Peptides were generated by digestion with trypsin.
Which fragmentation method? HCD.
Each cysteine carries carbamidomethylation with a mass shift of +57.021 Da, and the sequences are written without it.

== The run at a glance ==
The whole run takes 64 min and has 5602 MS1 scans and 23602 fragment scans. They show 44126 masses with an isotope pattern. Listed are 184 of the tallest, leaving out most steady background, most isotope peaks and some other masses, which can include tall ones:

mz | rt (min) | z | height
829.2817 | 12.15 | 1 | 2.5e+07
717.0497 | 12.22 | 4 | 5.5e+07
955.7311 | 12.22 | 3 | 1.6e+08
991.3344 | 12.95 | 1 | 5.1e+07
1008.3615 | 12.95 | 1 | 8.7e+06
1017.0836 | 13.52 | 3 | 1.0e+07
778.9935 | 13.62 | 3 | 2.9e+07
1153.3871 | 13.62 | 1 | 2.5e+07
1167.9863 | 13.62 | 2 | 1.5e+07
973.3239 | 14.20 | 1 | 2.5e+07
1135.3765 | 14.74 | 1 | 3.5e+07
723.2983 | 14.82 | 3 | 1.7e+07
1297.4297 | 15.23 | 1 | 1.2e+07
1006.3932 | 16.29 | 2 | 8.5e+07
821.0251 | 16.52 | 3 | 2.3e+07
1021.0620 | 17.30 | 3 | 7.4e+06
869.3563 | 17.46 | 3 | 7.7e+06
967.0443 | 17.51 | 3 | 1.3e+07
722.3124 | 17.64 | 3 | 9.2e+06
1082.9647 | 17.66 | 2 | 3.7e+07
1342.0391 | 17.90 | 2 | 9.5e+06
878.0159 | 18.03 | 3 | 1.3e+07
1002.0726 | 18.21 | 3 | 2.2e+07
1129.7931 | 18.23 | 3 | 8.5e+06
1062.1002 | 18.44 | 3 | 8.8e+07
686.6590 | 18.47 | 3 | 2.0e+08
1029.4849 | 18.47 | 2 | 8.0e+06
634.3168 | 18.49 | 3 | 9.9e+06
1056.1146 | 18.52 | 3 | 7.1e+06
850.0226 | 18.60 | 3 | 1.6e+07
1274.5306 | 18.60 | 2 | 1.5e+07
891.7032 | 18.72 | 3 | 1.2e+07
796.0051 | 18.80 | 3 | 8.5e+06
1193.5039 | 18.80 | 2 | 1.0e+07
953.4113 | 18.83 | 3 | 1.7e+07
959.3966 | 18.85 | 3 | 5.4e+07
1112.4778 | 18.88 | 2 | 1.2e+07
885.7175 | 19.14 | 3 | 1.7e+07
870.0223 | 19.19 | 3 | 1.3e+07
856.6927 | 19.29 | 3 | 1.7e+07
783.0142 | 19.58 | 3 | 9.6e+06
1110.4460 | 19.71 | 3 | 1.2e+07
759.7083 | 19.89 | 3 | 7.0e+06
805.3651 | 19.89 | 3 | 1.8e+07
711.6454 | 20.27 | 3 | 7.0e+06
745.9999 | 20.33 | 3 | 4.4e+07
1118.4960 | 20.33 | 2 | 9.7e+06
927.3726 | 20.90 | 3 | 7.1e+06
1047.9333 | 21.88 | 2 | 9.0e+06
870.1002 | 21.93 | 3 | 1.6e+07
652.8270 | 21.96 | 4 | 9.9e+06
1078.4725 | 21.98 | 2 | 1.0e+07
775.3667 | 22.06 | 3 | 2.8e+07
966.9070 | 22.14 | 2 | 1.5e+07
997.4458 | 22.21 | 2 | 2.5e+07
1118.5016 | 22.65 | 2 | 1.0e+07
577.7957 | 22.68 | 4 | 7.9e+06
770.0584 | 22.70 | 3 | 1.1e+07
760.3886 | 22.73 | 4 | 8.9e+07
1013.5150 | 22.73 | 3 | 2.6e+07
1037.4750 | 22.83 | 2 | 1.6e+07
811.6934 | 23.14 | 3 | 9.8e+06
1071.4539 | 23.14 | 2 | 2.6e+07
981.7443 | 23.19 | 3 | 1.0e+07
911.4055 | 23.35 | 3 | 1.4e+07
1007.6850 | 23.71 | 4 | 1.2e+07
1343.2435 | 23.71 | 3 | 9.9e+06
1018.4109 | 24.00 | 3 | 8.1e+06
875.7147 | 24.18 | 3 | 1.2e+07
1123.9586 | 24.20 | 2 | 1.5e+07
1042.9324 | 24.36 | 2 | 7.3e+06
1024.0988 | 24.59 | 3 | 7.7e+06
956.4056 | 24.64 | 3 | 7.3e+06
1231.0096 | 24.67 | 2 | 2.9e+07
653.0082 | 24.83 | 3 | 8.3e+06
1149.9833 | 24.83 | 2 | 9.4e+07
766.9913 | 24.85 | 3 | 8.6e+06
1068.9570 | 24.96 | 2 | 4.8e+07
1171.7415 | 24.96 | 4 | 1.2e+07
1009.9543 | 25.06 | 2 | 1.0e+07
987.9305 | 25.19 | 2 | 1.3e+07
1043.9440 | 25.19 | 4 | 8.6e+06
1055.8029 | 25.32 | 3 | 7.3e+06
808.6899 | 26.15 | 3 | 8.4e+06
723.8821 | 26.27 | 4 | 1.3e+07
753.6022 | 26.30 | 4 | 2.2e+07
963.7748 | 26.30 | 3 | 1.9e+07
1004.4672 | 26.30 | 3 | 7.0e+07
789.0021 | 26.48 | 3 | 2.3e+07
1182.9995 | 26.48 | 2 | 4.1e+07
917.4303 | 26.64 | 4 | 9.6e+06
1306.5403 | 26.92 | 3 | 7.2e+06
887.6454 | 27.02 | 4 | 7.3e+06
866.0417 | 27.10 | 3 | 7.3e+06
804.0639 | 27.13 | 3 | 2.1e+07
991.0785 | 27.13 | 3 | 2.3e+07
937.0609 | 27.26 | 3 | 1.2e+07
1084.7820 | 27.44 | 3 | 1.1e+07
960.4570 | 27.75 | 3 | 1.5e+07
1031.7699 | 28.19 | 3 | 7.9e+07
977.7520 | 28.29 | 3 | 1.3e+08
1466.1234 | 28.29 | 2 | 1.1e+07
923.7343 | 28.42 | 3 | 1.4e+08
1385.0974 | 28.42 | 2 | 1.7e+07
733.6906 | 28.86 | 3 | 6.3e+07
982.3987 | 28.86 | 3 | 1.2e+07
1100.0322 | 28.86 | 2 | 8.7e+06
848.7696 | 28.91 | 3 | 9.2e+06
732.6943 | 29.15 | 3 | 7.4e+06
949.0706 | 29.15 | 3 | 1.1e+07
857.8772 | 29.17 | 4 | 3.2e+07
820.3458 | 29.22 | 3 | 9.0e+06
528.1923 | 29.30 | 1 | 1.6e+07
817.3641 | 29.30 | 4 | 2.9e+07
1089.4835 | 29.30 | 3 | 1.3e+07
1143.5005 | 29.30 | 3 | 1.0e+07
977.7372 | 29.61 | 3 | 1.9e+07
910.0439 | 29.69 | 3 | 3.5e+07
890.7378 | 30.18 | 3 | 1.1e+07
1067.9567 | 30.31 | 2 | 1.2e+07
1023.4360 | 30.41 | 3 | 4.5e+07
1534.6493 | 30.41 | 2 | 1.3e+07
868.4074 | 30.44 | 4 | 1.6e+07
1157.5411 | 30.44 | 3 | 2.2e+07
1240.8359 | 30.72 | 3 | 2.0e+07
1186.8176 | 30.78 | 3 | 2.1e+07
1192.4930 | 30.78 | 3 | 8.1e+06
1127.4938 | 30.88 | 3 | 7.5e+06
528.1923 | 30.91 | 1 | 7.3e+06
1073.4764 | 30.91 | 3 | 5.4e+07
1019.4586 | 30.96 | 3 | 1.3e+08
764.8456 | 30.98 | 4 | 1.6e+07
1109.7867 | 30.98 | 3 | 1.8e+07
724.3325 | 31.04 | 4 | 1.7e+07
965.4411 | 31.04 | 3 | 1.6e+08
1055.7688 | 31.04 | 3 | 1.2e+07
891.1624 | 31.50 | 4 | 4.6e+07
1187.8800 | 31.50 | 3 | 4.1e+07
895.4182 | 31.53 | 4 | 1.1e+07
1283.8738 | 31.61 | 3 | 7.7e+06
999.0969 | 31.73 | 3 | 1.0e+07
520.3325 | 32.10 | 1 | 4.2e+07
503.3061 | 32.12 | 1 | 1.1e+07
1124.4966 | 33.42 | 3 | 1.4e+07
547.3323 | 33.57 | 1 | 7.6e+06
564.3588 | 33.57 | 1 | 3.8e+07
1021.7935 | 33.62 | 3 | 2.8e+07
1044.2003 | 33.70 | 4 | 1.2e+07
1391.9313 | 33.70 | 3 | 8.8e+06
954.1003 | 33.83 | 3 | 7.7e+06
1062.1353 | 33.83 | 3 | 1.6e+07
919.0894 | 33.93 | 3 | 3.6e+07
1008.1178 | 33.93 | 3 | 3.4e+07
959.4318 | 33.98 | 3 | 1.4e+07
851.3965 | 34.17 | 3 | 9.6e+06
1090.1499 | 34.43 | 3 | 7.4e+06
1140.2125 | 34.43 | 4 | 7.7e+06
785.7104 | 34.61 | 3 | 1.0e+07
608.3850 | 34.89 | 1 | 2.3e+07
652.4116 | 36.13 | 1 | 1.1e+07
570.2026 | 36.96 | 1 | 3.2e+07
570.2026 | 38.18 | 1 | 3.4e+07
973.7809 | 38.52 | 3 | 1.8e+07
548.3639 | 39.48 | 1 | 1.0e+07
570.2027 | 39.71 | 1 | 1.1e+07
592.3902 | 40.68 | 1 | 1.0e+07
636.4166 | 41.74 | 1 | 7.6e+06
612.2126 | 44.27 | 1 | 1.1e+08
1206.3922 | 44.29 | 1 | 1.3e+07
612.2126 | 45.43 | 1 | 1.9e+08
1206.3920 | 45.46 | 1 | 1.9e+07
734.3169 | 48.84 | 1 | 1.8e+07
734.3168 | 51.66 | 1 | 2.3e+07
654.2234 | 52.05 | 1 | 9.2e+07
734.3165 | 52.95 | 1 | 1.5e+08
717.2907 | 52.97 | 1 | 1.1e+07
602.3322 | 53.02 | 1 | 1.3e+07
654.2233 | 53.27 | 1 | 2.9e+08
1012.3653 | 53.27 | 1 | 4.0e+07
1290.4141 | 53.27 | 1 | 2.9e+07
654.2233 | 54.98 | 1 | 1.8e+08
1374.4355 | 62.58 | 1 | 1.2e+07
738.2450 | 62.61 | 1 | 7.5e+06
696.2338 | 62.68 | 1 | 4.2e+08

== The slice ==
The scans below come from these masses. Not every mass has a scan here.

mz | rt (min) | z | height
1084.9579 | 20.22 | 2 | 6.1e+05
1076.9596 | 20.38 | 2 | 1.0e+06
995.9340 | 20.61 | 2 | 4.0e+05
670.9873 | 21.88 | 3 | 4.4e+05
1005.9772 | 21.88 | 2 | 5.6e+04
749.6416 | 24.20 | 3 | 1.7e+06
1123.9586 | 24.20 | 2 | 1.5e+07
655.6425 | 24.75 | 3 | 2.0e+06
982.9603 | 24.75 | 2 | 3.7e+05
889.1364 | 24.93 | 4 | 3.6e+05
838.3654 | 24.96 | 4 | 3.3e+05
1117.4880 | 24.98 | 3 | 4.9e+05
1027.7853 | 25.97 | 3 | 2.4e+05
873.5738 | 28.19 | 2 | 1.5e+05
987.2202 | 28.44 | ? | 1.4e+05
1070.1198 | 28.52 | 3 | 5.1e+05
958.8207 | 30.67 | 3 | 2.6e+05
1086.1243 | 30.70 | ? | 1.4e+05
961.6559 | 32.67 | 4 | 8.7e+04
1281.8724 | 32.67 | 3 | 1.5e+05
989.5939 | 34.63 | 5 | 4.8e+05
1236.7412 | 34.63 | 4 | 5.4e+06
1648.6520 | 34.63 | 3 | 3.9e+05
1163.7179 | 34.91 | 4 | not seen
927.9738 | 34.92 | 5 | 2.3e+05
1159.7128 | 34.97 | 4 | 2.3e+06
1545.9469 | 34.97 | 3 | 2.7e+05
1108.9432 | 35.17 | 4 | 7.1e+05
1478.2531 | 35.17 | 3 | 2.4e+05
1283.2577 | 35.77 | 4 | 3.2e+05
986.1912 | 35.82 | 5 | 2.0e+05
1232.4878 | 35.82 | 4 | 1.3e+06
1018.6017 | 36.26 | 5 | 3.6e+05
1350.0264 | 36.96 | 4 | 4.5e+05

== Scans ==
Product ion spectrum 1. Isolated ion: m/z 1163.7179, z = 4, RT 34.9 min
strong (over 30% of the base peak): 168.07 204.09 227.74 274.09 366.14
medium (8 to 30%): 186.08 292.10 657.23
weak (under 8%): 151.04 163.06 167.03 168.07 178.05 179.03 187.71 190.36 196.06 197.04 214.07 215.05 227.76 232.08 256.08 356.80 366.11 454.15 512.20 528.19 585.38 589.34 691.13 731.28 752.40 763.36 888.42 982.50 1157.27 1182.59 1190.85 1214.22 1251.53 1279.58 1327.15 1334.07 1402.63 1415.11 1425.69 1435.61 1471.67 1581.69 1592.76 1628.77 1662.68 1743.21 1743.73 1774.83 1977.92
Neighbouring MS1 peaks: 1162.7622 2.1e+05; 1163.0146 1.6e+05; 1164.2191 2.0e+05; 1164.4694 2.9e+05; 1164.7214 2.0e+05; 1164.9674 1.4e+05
Fragment matches: 589.34 [y5+], 752.40 [y6+ +Y], 982.50 [y8+ +ET], 1182.59 [y10+ +SL], 1279.58 [b11+], 168.07 [ox HexNAc-2H2O], 186.08 [ox HexNAc-H2O], 204.09 [ox HexNAc], 274.09 [ox NeuAc-H2O], 292.10 [ox NeuAc], 366.14 [ox HexHexNAc], 528.19 [ox Hex2HexNAc], 657.23 [ox HexHexNAcNeuAc], 1425.69 [Y0+], 1628.77 [Y1+]
Rank 1: NESLETYPLTMK carrying about 3226 Da of N-glycan of unsettled composition
Reliability: 0.90

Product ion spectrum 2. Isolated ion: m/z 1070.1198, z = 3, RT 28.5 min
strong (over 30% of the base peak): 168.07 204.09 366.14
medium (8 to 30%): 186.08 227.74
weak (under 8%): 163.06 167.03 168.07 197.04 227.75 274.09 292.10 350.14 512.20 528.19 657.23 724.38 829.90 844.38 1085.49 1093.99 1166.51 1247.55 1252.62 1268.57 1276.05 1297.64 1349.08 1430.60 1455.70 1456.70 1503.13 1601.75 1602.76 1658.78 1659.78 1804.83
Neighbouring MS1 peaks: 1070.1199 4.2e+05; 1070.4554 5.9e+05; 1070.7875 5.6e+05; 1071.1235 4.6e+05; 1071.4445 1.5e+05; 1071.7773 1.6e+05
Fragment matches: 724.38 [y6+], 844.38 [b7+], 168.07 [ox HexNAc-2H2O], 186.08 [ox HexNAc-H2O], 204.09 [ox HexNAc], 366.14 [ox HexHexNAc], 512.20 [ox HexHexNAcFuc], 528.19 [ox Hex2HexNAc], 829.90 [Y2++], 1252.62 [Y0+], 1455.70 [Y1+], 1601.75 [Y1+Fuc+], 1658.78 [Y2+], 1804.83 [Y2+Fuc+], 1456.70 [Y1+ 13C], 1602.76 [Y1+Fuc+ 13C], 1659.78 [Y2+ 13C]
Rank 1: WINDTDVVYK plus an N-glycan near 1956 Da; its composition is open
Reliability: 0.90

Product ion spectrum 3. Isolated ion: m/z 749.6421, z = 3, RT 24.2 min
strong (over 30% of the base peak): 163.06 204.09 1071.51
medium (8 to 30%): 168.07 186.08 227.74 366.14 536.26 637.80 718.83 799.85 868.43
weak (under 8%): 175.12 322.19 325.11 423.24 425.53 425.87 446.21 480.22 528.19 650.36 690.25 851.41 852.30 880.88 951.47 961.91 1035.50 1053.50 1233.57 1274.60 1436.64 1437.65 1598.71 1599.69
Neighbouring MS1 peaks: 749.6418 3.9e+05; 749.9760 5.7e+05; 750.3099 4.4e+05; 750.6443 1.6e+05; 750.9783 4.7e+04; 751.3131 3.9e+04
Fragment matches: 175.12 [y1+ +R], 322.19 [y2+ +F], 423.24 [y3+ +T], 650.36 [y5+ +NI], 446.21 [b4+], 168.07 [ox HexNAc-2H2O], 186.08 [ox HexNAc-H2O], 204.09 [ox HexNAc], 366.14 [ox HexHexNAc], 425.53 [Y2+++], 528.19 [ox Hex2HexNAc], 536.26 [Y1++], 637.80 [Y2++], 718.83 [Y3++], 799.85 [Y4++], 868.43 [Y0+], 880.88 [Y5++], 1071.51 [Y1+], 1274.60 [Y2+], 1436.64 [Y3+], 1598.71 [Y4+], 425.87 [Y2+++ 13C], 1437.65 [Y3+ 13C]
Rank 1: MSN(+1378.48)ITFR
Reliability: 0.90

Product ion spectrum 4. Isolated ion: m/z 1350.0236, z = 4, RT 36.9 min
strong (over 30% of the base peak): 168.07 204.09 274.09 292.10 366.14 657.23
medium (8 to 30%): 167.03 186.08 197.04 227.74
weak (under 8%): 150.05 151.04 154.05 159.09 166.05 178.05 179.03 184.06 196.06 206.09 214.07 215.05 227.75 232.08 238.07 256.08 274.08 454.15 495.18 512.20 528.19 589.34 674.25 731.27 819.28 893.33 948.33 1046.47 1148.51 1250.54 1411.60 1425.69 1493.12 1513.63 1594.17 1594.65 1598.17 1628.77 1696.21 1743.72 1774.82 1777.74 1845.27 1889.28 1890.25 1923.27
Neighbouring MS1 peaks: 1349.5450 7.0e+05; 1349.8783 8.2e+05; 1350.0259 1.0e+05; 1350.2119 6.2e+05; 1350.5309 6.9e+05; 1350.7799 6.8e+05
Fragment matches: no ion series assigned
Rank 1: no confident match

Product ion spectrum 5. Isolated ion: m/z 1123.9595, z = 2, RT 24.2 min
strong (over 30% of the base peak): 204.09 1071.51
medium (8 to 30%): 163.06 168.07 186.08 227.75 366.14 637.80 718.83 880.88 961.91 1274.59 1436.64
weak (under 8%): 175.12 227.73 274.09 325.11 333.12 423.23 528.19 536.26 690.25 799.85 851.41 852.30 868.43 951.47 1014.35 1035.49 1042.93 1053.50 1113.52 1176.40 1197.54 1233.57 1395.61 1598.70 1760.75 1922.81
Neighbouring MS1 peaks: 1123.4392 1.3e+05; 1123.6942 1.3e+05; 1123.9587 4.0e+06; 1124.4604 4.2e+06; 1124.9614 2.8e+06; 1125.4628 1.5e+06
Fragment matches: 175.12 [y1+ +R], 423.23 [y3+ +TF], 333.12 [b3+ +MSN], 168.07 [ox HexNAc-2H2O], 186.08 [ox HexNAc-H2O], 204.09 [ox HexNAc], 366.14 [ox HexHexNAc], 528.19 [ox Hex2HexNAc], 536.26 [Y1++], 637.80 [Y2++], 718.83 [Y3++], 799.85 [Y4++], 868.43 [Y0+], 880.88 [Y5++], 1071.51 [Y1+], 1274.59 [Y2+], 1436.64 [Y3+], 1598.70 [Y4+], 1760.75 [Y5+]
Rank 1: MSN(+1378.48)ITFR
Reliability: 0.90

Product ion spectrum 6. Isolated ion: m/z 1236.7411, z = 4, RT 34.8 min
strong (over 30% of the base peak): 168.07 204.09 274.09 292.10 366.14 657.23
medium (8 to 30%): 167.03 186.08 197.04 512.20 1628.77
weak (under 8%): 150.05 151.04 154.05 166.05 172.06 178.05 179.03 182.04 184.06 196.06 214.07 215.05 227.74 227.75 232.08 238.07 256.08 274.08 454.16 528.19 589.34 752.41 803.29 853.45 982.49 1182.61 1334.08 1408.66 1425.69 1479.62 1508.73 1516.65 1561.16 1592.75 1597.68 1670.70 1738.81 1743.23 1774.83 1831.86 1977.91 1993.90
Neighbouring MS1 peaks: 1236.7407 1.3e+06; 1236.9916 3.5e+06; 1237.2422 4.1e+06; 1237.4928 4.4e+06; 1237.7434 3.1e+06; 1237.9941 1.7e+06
Fragment matches: 589.34 [y5+], 752.41 [y6+ +Y], 853.45 [y7+ +T], 982.49 [y8+ +E], 1182.61 [y10+ +SL], 168.07 [ox HexNAc-2H2O], 186.08 [ox HexNAc-H2O], 204.09 [ox HexNAc], 274.09 [ox NeuAc-H2O], 292.10 [ox NeuAc], 366.14 [ox HexHexNAc], 512.20 [ox HexHexNAcFuc], 528.19 [ox Hex2HexNAc], 657.23 [ox HexHexNAcNeuAc], 1425.69 [Y0+], 1628.77 [Y1+], 1774.83 [Y1+Fuc+], 1831.86 [Y2+], 1977.91 [Y2+Fuc+], 1993.90 [Y3+]
Rank 1: NESLETYPLTMK with an N-glycan of about 3518 Da, composition not settled
Reliability: 0.90

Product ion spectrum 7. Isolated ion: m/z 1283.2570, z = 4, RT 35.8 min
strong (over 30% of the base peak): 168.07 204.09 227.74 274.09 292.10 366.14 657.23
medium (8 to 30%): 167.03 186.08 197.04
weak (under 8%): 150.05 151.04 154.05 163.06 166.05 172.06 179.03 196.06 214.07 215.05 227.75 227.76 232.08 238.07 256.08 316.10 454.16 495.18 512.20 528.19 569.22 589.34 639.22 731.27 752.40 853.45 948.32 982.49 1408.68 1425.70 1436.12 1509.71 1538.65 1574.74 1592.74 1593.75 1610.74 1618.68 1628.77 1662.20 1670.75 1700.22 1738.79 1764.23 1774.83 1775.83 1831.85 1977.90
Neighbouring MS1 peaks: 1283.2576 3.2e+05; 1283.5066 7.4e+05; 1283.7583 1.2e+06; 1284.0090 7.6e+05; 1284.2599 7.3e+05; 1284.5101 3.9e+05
Fragment matches: 589.34 [y5+], 752.40 [y6+ +Y], 853.45 [y7+ +T], 982.49 [y8+ +E], 168.07 [ox HexNAc-2H2O], 186.08 [ox HexNAc-H2O], 204.09 [ox HexNAc], 274.09 [ox NeuAc-H2O], 292.10 [ox NeuAc], 366.14 [ox HexHexNAc], 512.20 [ox HexHexNAcFuc], 528.19 [ox Hex2HexNAc], 657.23 [ox HexHexNAcNeuAc], 1425.70 [Y0+], 1628.77 [Y1+], 1774.83 [Y1+Fuc+], 1831.85 [Y2+], 1977.90 [Y2+Fuc+], 1775.83 [Y1+Fuc+ 13C]
Rank 1: N(+3704.31)ESLETYPLTMK
Reliability: 0.90

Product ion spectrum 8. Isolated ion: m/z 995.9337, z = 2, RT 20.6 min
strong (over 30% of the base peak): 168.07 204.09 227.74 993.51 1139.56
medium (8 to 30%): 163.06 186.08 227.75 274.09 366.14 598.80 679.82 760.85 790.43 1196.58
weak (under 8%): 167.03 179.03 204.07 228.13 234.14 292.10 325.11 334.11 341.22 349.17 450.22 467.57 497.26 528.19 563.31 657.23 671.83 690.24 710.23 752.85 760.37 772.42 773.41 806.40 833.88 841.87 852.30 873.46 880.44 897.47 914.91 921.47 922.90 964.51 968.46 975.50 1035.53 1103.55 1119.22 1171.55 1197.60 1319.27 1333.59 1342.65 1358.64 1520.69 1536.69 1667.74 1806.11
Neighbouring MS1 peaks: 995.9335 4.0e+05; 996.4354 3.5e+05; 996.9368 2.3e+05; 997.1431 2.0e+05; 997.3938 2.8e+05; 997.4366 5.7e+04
Fragment matches: 234.14 [y2+ +SK], 349.17 [y3+ +D], 450.22 [y4+ +T], 563.31 [y5+ +L], 228.13 [b2+ +LN], 341.22 [b3+ +L], 168.07 [ox HexNAc-2H2O], 186.08 [ox HexNAc-H2O], 204.09 [ox HexNAc], 366.14 [ox HexHexNAc], 497.26 [Y1++], 528.19 [ox Hex2HexNAc], 598.80 [Y2++], 671.83 [Y2+Fuc++], 679.82 [Y3++], 760.85 [Y4++], 790.43 [Y0+], 841.87 [Y5++], 993.51 [Y1+], 1139.56 [Y1+Fuc+], 1196.58 [Y2+], 1342.65 [Y2+Fuc+], 1358.64 [Y3+], 1520.69 [Y4+]
Rank 1: LNLTDSK with an N-glycan of about 1200 Da, composition not settled
Reliability: 0.90

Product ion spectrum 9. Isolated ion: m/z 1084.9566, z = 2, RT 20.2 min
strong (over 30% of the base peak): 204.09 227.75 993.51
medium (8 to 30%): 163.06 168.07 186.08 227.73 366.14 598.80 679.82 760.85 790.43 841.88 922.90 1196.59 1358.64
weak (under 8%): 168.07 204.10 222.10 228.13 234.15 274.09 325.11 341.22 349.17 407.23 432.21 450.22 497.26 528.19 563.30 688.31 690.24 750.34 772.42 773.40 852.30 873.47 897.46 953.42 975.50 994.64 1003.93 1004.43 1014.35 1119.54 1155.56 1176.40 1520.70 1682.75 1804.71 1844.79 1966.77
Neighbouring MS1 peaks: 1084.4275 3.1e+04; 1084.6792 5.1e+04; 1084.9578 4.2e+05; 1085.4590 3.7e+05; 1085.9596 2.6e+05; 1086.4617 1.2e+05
Fragment matches: 234.15 [y2+ +SK], 349.17 [y3+ +D], 450.22 [y4+ +T], 563.30 [y5+ +L], 228.13 [b2+ +LN], 341.22 [b3+ +L], 432.21 [y4-H2O+], 168.07 [ox HexNAc-2H2O], 186.08 [ox HexNAc-H2O], 204.09 [ox HexNAc], 366.14 [ox HexHexNAc], 497.26 [Y1++], 528.19 [ox Hex2HexNAc], 598.80 [Y2++], 679.82 [Y3++], 760.85 [Y4++], 790.43 [Y0+], 841.88 [Y5++], 993.51 [Y1+], 1196.59 [Y2+], 1358.64 [Y3+], 1520.70 [Y4+], 1682.75 [Y5+]
Rank 1: LN(+1378.48)LTDSK
Reliability: 0.90

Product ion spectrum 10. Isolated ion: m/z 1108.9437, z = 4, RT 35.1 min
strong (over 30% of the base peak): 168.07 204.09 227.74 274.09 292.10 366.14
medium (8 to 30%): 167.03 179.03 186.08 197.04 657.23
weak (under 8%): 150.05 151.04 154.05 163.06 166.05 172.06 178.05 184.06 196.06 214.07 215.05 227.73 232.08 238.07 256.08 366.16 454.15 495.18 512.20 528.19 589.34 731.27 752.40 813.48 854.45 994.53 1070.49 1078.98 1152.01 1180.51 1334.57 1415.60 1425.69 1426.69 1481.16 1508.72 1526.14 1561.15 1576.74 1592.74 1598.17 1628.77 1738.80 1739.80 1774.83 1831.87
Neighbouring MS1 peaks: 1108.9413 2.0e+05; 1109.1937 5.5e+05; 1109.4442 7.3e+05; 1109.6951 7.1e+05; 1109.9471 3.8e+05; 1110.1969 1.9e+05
Fragment matches: no ion series assigned
Rank 1: no confident match

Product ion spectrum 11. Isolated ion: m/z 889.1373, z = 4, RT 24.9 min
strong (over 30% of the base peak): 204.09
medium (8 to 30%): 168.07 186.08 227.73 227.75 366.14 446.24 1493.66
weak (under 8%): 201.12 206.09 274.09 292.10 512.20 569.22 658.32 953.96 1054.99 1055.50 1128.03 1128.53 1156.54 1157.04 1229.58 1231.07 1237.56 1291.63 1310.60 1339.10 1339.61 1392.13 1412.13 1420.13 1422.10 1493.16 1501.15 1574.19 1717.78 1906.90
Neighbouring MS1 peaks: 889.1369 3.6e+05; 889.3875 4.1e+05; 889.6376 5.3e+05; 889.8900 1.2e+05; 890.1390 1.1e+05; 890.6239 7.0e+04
Fragment matches: no ion series assigned
Rank 1: unknown

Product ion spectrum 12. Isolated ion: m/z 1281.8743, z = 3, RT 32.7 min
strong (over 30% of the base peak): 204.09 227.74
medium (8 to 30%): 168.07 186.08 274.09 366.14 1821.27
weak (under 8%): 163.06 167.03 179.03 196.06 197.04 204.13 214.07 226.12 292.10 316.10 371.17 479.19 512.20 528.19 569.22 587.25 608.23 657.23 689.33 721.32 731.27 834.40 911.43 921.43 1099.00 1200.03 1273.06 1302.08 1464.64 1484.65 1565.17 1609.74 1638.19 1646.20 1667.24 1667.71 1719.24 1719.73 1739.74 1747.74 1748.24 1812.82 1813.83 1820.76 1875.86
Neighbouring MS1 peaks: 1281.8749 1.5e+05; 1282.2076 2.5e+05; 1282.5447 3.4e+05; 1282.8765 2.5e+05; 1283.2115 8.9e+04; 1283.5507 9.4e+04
Fragment matches: 204.13 [y2+ +GK], 479.19 [y4+ +CD], 608.23 [y5+ +E], 721.32 [y6+ +I], 834.40 [y7+ +L], 921.43 [y8+ +S], 1609.74 [y14+], 371.17 [b3+ +CPL], 587.25 [b5+ +TD], 911.43 [b8+ +PQV], 168.07 [ox HexNAc-2H2O], 186.08 [ox HexNAc-H2O], 204.09 [ox HexNAc], 366.14 [ox HexHexNAc], 512.20 [ox HexHexNAcFuc], 528.19 [ox Hex2HexNAc], 1200.03 [Y1++], 1273.06 [Y1+Fuc++], 226.12 [int PQ]
Rank 1: CPLTDPQVSNYSLIECDGK with an N-glycan of about 1648 Da, composition not settled
Reliability: 0.90

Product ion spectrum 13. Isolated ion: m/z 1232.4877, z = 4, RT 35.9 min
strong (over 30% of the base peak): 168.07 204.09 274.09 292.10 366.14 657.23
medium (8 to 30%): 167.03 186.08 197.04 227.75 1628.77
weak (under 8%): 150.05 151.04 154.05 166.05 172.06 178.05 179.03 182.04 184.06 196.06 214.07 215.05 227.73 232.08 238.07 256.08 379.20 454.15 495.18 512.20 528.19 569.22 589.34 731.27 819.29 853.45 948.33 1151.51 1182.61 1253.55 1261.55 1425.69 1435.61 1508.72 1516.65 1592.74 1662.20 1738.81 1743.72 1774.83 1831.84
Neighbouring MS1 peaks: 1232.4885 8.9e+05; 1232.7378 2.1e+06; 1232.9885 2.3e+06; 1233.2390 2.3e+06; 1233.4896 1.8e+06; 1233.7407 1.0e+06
Fragment matches: 379.20 [y3+ +TMK], 589.34 [y5+ +PL], 853.45 [y7+ +TY], 1182.61 [y10+ +SLE], 168.07 [ox HexNAc-2H2O], 186.08 [ox HexNAc-H2O], 204.09 [ox HexNAc], 274.09 [ox NeuAc-H2O], 292.10 [ox NeuAc], 366.14 [ox HexHexNAc], 512.20 [ox HexHexNAcFuc], 528.19 [ox Hex2HexNAc], 657.23 [ox HexHexNAcNeuAc], 1425.69 [Y0+], 1628.77 [Y1+], 1774.83 [Y1+Fuc+], 1831.84 [Y2+]
Rank 1: N(+3501.23)ESLETYPLTMK
Reliability: 0.90

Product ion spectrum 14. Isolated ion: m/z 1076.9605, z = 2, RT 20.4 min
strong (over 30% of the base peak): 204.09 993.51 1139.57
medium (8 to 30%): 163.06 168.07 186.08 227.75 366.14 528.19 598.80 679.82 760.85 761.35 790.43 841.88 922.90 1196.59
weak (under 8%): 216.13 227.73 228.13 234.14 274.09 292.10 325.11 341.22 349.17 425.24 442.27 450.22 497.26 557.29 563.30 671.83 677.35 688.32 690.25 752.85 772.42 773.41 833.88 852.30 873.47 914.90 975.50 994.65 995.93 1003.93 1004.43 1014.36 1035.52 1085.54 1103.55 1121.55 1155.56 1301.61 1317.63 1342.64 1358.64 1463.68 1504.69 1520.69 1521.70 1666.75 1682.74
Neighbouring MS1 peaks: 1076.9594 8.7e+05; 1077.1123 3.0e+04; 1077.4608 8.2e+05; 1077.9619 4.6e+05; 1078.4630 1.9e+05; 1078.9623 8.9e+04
Fragment matches: 234.14 [y2+ +SK], 349.17 [y3+ +D], 450.22 [y4+ +T], 563.30 [y5+ +L], 677.35 [y6+ +N], 228.13 [b2+ +LN], 341.22 [b3+ +L], 442.27 [b4+ +T], 557.29 [b5+ +D], 216.13 [y2-H2O+], 425.24 [b4-NH3+], 168.07 [ox HexNAc-2H2O], 186.08 [ox HexNAc-H2O], 204.09 [ox HexNAc], 366.14 [ox HexHexNAc], 497.26 [Y1++], 528.19 [ox Hex2HexNAc], 598.80 [Y2++], 671.83 [Y2+Fuc++], 679.82 [Y3++], 760.85 [Y4++], 790.43 [Y0+], 841.88 [Y5++], 993.51 [Y1+], 1139.57 [Y1+Fuc+], 1196.59 [Y2+], 1342.64 [Y2+Fuc+], 1358.64 [Y3+], 1520.69 [Y4+], 1682.74 [Y5+], 761.35 [Y4++ 13C], 1521.70 [Y4+ 13C]
Rank 1: LNLTDSK carrying about 1362 Da of N-glycan of unsettled composition
Reliability: 0.90

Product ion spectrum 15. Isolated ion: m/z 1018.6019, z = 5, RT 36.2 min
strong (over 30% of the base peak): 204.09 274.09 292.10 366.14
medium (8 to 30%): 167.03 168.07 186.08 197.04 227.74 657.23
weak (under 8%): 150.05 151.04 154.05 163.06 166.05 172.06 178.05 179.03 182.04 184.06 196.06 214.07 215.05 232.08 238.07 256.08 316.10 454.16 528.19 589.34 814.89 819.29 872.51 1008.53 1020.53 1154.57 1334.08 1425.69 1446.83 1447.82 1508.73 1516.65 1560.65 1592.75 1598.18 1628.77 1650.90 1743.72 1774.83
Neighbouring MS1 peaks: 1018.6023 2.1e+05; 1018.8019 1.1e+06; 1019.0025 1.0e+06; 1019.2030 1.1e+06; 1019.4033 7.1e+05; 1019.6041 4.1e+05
Fragment matches: no ion series assigned
Rank 1: unknown

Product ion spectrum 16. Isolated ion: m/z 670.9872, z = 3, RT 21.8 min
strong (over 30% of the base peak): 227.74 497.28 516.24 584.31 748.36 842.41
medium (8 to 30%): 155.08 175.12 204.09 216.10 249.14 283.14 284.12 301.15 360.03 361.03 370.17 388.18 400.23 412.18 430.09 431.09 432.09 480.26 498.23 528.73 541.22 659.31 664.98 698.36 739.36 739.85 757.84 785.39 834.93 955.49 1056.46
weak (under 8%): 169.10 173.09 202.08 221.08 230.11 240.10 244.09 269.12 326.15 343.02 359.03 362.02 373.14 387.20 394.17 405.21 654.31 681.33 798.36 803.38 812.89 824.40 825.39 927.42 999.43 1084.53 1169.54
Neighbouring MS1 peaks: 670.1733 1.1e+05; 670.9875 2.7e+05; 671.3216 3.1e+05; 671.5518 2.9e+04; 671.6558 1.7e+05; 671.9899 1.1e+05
Fragment matches: 175.12 [y1+ +R], 400.23 [y3+ +PQ], 497.28 [y4+ +P], 249.14 [y4++], 584.31 [y5+ +S], 698.36 [y6+ +N], 785.39 [y7+ +S], 842.41 [y8+ +G], 955.49 [y9+ +L], 1084.53 [y10+ +E], 748.36 [y14++], 173.09 [b2+ +AT], 301.15 [b3+ +Q], 388.18 [b4+ +S], 516.24 [b5+ +Q], 927.42 [b9+], 1056.46 [b10+ +E], 1169.54 [b11+ +L], 480.26 [y4-NH3+], 681.33 [y6-NH3+], 824.40 [y8-H2O+], 825.39 [y8-NH3+], 739.36 [y14-H2O++], 803.38 [y15-H2O++], 155.08 [b2-H2O+], 283.14 [b3-H2O+], 284.12 [b3-NH3+], 370.17 [b4-H2O+], 498.23 [b5-H2O+], 664.98 [precursor-H2O+++], 169.10 [int PA], 202.08 [int SN], 216.10 [int QS], 230.11 [int TQ], 244.09 [int DQ], 373.14 [int DQE], 412.18 [int QPAD], 541.22 [int PADQE], 654.31 [int PADQEL], 739.85 [y14-H2O++ 13C]
Rank 1: ATQSQPADQELGSNSPPQR
Reliability: 0.99

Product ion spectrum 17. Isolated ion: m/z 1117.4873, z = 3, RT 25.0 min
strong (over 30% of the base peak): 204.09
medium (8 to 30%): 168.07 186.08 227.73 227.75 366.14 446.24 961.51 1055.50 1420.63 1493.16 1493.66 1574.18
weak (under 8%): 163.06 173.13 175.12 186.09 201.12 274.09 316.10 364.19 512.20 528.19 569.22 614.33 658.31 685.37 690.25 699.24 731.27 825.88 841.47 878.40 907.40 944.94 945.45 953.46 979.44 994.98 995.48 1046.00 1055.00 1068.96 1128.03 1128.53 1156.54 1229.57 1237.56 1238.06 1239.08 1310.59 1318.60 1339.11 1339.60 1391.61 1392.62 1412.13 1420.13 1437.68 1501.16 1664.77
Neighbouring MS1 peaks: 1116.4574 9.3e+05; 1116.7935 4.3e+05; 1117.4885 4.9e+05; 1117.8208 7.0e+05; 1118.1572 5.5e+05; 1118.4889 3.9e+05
Fragment matches: 175.12 [y1+ +R], 446.24 [y4+ +PSS], 658.31 [y6+ +PD], 878.40 [y8+ +GY], 979.44 [y9+ +T], 201.12 [b2+ +TV], 364.19 [b3+ +Y], 614.33 [b5+ +LH], 685.37 [b6+ +A], 173.13 [a2+], 168.07 [ox HexNAc-2H2O], 186.08 [ox HexNAc-H2O], 204.09 [ox HexNAc], 366.14 [ox HexHexNAc], 512.20 [ox HexHexNAcFuc], 528.19 [ox Hex2HexNAc], 953.46 [Y0++], 1055.00 [Y1++], 1128.03 [Y1+Fuc++], 1156.54 [Y2++], 1229.57 [Y2+Fuc++], 1237.56 [Y3++], 1318.60 [Y4++], 186.09 [int AN], 1055.50 [Y1++ 13C], 1128.53 [Y1+Fuc++ 13C], 1238.06 [Y3++ 13C]
Rank 1: TVYLHAN(+1444.53)QTGYPDPSSR
Reliability: 0.90

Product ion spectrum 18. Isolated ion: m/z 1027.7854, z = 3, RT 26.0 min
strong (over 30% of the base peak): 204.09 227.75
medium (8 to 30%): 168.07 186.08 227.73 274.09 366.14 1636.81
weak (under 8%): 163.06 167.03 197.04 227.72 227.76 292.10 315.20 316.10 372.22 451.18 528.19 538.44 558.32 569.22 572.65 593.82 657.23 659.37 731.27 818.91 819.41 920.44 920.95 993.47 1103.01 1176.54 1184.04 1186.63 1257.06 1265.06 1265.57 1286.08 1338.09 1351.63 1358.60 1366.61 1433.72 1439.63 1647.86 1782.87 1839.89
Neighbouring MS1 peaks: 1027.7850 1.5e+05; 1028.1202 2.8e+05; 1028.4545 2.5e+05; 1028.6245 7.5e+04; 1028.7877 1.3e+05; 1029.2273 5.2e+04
Fragment matches: 315.20 [y3+ +PAK], 372.22 [y4+ +G], 558.32 [y6+ +SV], 659.37 [y7+ +T], 451.18 [b4+], 168.07 [ox HexNAc-2H2O], 186.08 [ox HexNAc-H2O], 204.09 [ox HexNAc], 366.14 [ox HexHexNAc], 528.19 [ox Hex2HexNAc], 818.91 [Y1++], 920.44 [Y2++], 993.47 [Y2+Fuc++], 1433.72 [Y0+], 1636.81 [Y1+], 1782.87 [Y1+Fuc+], 1839.89 [Y2+], 819.41 [Y1++ 13C], 920.95 [Y2++ 13C]
Rank 1: YTADPNITSVGPAK with an N-glycan of about 1648 Da, composition not settled
Reliability: 0.90

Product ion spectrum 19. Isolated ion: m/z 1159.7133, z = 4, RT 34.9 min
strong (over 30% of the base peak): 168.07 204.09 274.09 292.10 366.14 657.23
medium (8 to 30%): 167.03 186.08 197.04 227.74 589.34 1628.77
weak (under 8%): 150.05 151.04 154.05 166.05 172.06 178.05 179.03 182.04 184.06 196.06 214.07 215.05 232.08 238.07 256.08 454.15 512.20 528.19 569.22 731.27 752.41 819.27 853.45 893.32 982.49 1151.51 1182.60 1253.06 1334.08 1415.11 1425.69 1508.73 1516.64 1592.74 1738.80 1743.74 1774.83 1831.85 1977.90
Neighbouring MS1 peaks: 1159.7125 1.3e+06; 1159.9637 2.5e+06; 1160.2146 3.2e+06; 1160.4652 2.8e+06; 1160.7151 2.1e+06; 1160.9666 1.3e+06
Fragment matches: 589.34 [y5+], 853.45 [y7+ +TY], 982.49 [y8+ +E], 1182.60 [y10+ +SL], 168.07 [ox HexNAc-2H2O], 186.08 [ox HexNAc-H2O], 204.09 [ox HexNAc], 274.09 [ox NeuAc-H2O], 292.10 [ox NeuAc], 366.14 [ox HexHexNAc], 512.20 [ox HexHexNAcFuc], 528.19 [ox Hex2HexNAc], 657.23 [ox HexHexNAcNeuAc], 1425.69 [Y0+], 1628.77 [Y1+], 1774.83 [Y1+Fuc+], 1831.85 [Y2+], 1977.90 [Y2+Fuc+]
Rank 1: N(+3210.14)ESLETYPLTMK
Reliability: 0.90

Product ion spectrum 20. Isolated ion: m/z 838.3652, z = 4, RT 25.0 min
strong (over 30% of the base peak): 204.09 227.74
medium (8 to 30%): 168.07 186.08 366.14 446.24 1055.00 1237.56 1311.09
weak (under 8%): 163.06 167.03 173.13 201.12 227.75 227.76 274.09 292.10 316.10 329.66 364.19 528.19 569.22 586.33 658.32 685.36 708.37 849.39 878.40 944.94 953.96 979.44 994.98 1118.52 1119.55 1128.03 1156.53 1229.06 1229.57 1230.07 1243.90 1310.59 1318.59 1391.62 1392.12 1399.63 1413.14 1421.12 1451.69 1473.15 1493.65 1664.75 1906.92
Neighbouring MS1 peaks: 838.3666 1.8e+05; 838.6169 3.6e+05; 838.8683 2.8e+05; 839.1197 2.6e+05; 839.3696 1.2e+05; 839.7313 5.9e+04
Fragment matches: 446.24 [y4+], 658.32 [y6+ +PD], 329.66 [y6++], 878.40 [y8+ +GY], 979.44 [y9+ +T], 201.12 [b2+ +TV], 364.19 [b3+ +Y], 685.36 [b6+ +LHA], 173.13 [a2+], 168.07 [ox HexNAc-2H2O], 186.08 [ox HexNAc-H2O], 204.09 [ox HexNAc], 366.14 [ox HexHexNAc], 528.19 [ox Hex2HexNAc], 1055.00 [Y1++], 1128.03 [Y1+Fuc++], 1156.53 [Y2++], 1229.57 [Y2+Fuc++], 1237.56 [Y3++], 1318.59 [Y4++], 1399.63 [Y5++], 1230.07 [Y2+Fuc++ 13C]
Rank 1: TVYLHANQTGYPDPSSR carrying about 1445 Da of N-glycan of unsettled composition
Reliability: 0.90

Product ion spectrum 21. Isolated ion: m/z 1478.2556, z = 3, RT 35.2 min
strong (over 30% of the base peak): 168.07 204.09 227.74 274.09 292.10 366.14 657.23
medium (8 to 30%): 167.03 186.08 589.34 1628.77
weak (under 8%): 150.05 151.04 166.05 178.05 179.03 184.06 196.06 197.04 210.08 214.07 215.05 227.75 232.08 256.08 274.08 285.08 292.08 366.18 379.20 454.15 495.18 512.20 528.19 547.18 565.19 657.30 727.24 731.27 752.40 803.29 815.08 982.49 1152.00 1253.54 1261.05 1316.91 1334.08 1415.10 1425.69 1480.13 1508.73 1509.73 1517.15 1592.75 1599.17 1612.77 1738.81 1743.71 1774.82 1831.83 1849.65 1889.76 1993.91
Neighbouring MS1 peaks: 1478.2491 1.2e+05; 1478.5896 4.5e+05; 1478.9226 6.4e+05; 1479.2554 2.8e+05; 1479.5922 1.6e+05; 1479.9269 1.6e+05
Fragment matches: 379.20 [y3+ +TMK], 589.34 [y5+ +PL], 752.40 [y6+ +Y], 982.49 [y8+ +ET], 168.07 [ox HexNAc-2H2O], 186.08 [ox HexNAc-H2O], 204.09 [ox HexNAc], 274.09 [ox NeuAc-H2O], 292.10 [ox NeuAc], 366.14 [ox HexHexNAc], 512.20 [ox HexHexNAcFuc], 528.19 [ox Hex2HexNAc], 657.23 [ox HexHexNAcNeuAc], 1425.69 [Y0+], 1628.77 [Y1+], 1774.82 [Y1+Fuc+], 1831.83 [Y2+], 1993.91 [Y3+]
Rank 1: N(+3007.06)ESLETYPLTMK
Reliability: 0.90

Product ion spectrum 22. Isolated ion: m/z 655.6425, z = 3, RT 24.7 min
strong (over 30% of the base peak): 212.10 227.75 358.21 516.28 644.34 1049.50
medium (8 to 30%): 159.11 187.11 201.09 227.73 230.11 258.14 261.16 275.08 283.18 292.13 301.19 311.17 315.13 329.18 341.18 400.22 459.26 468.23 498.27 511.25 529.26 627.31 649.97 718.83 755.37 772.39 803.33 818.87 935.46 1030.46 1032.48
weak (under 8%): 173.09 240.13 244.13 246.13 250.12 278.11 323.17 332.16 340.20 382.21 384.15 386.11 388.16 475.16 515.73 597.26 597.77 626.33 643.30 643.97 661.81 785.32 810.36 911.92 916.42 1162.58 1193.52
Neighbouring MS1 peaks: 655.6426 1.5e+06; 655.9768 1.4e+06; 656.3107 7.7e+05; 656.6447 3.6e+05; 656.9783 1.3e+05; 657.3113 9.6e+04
Fragment matches: 261.16 [y2+ +NK], 358.21 [y3+ +P], 459.26 [y4+ +T], 516.28 [y5+ +G], 644.34 [y6+ +Q], 772.39 [y7+ +Q], 935.46 [y8+ +Y], 468.23 [y8++], 1049.50 [y9+ +N], 1162.58 [y10+ +I], 661.81 [y11++ +C], 718.83 [y12++ +N], 818.87 [y14++ +AE], 911.92 [y16++ +SV], 230.11 [b3+ +AAS], 329.18 [b4+ +V], 400.22 [b5+ +A], 529.26 [b6+ +E], 643.30 [b7+ +N], 803.33 [b8+ +C], 916.42 [b9+ +I], 1030.46 [b10+ +N], 1193.52 [b11+ +Y], 244.13 [y2-NH3+], 340.20 [y3-H2O+], 341.18 [y3-NH3+], 498.27 [y5-H2O+], 626.33 [y6-H2O+], 627.31 [y6-NH3+], 755.37 [y7-NH3+], 1032.48 [y9-NH3+], 810.36 [y14-NH3++], 212.10 [b3-H2O+], 311.17 [b4-H2O+], 382.21 [b5-H2O+], 511.25 [b6-H2O+], 785.32 [b8-H2O+], 301.19 [a4+], 649.97 [precursor-NH3+++], 159.11 [int SV-CO], 173.09 [int AE-CO], 187.11 [int SV], 201.09 [int AE], 240.13 [int ASV-H2O], 250.12 [int NY-CO], 258.14 [int ASV], 275.08 [int NC], 278.11 [int NY], 292.13 [int YQ], 315.13 [int AEN], 388.16 [int NCI], 475.16 [int AENC]
Rank 1: AASVAENCINYQQGTPNK
Reliability: 0.99

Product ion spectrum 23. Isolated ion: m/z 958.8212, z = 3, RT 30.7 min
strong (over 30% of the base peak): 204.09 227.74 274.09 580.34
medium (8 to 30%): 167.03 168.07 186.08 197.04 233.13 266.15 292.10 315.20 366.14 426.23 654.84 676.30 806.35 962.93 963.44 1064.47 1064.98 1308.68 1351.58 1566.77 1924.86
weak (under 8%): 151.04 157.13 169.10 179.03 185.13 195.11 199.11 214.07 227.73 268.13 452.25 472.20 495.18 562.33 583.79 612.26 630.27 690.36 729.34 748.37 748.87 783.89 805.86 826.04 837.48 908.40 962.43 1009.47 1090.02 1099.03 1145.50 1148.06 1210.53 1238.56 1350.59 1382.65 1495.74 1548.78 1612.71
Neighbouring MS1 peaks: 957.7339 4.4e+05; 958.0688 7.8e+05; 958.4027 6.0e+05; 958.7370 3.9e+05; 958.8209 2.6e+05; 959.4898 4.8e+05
Fragment matches: 315.20 [y3+ +PAK], 580.34 [y6+ +PPA], 837.48 [y9+ +SAV], 1308.68 [y14+], 654.84 [y14++], 690.36 [y15++ +A], 426.23 [b5+], 1382.65 [b16+], 1495.74 [b17+ +L], 1566.77 [b18+ +A], 1548.78 [b18-H2O+], 266.15 [int PAP], 472.20 [int PSTAD]
Rank 1: LGSPAPATGASGQASELAPSTADSAVPPAPAK
Reliability: 0.60

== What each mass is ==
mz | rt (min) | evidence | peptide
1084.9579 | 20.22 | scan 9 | LN(+1378.48)LTDSK
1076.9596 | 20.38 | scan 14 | LNLTDSK plus an N-glycan near 1362 Da; its composition is open
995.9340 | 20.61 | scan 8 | LNLTDSK plus an N-glycan near 1200 Da; its composition is open
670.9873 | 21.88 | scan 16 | ATQSQPADQELGSNSPPQR
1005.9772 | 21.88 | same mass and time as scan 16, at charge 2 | ATQSQPADQELGSNSPPQR
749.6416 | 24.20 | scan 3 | MSN(+1378.48)ITFR
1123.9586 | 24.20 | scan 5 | MSN(+1378.48)ITFR
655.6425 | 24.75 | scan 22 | AASVAENCINYQQGTPNK
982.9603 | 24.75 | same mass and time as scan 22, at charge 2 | AASVAENCINYQQGTPNK
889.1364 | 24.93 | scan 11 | unlabelled
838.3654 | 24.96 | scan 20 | TVYLHANQTGYPDPSSR, glycosylated (about 1445 Da of glycan, composition uncertain)
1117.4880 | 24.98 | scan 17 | TVYLHAN(+1444.53)QTGYPDPSSR
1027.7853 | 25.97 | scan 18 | YTADPNITSVGPAK plus an N-glycan near 1648 Da; its composition is open
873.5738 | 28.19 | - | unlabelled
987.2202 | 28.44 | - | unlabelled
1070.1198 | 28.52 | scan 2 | WINDTDVVYK with an N-glycan of about 1956 Da, composition not settled
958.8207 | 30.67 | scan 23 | LGSPAPATGASGQASELAPSTADSAVPPAPAK (uncertain)
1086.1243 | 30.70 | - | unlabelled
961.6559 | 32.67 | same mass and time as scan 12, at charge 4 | CPLTDPQVSNYSLIECDGK, glycosylated (about 1648 Da of glycan, composition uncertain)
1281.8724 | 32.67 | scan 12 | CPLTDPQVSNYSLIECDGK plus an N-glycan near 1648 Da; its composition is open
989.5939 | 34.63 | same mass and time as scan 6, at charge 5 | NESLETYPLTMK carrying about 3518 Da of N-glycan of unsettled composition
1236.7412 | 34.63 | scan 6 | NESLETYPLTMK, glycosylated (about 3518 Da of glycan, composition uncertain)
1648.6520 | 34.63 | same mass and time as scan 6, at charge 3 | NESLETYPLTMK carrying about 3518 Da of N-glycan of unsettled composition
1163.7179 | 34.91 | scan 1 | NESLETYPLTMK with an N-glycan of about 3226 Da, composition not settled
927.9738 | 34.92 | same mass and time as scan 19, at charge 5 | N(+3210.14)ESLETYPLTMK
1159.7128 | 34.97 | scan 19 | N(+3210.14)ESLETYPLTMK
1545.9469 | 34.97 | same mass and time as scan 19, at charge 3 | N(+3210.14)ESLETYPLTMK
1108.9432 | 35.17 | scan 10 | unlabelled
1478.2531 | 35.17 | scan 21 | N(+3007.06)ESLETYPLTMK
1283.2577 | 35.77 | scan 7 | N(+3704.31)ESLETYPLTMK
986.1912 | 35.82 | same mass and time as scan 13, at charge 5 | N(+3501.23)ESLETYPLTMK
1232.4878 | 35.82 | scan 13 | N(+3501.23)ESLETYPLTMK
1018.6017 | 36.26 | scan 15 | unlabelled
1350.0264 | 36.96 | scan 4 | unlabelled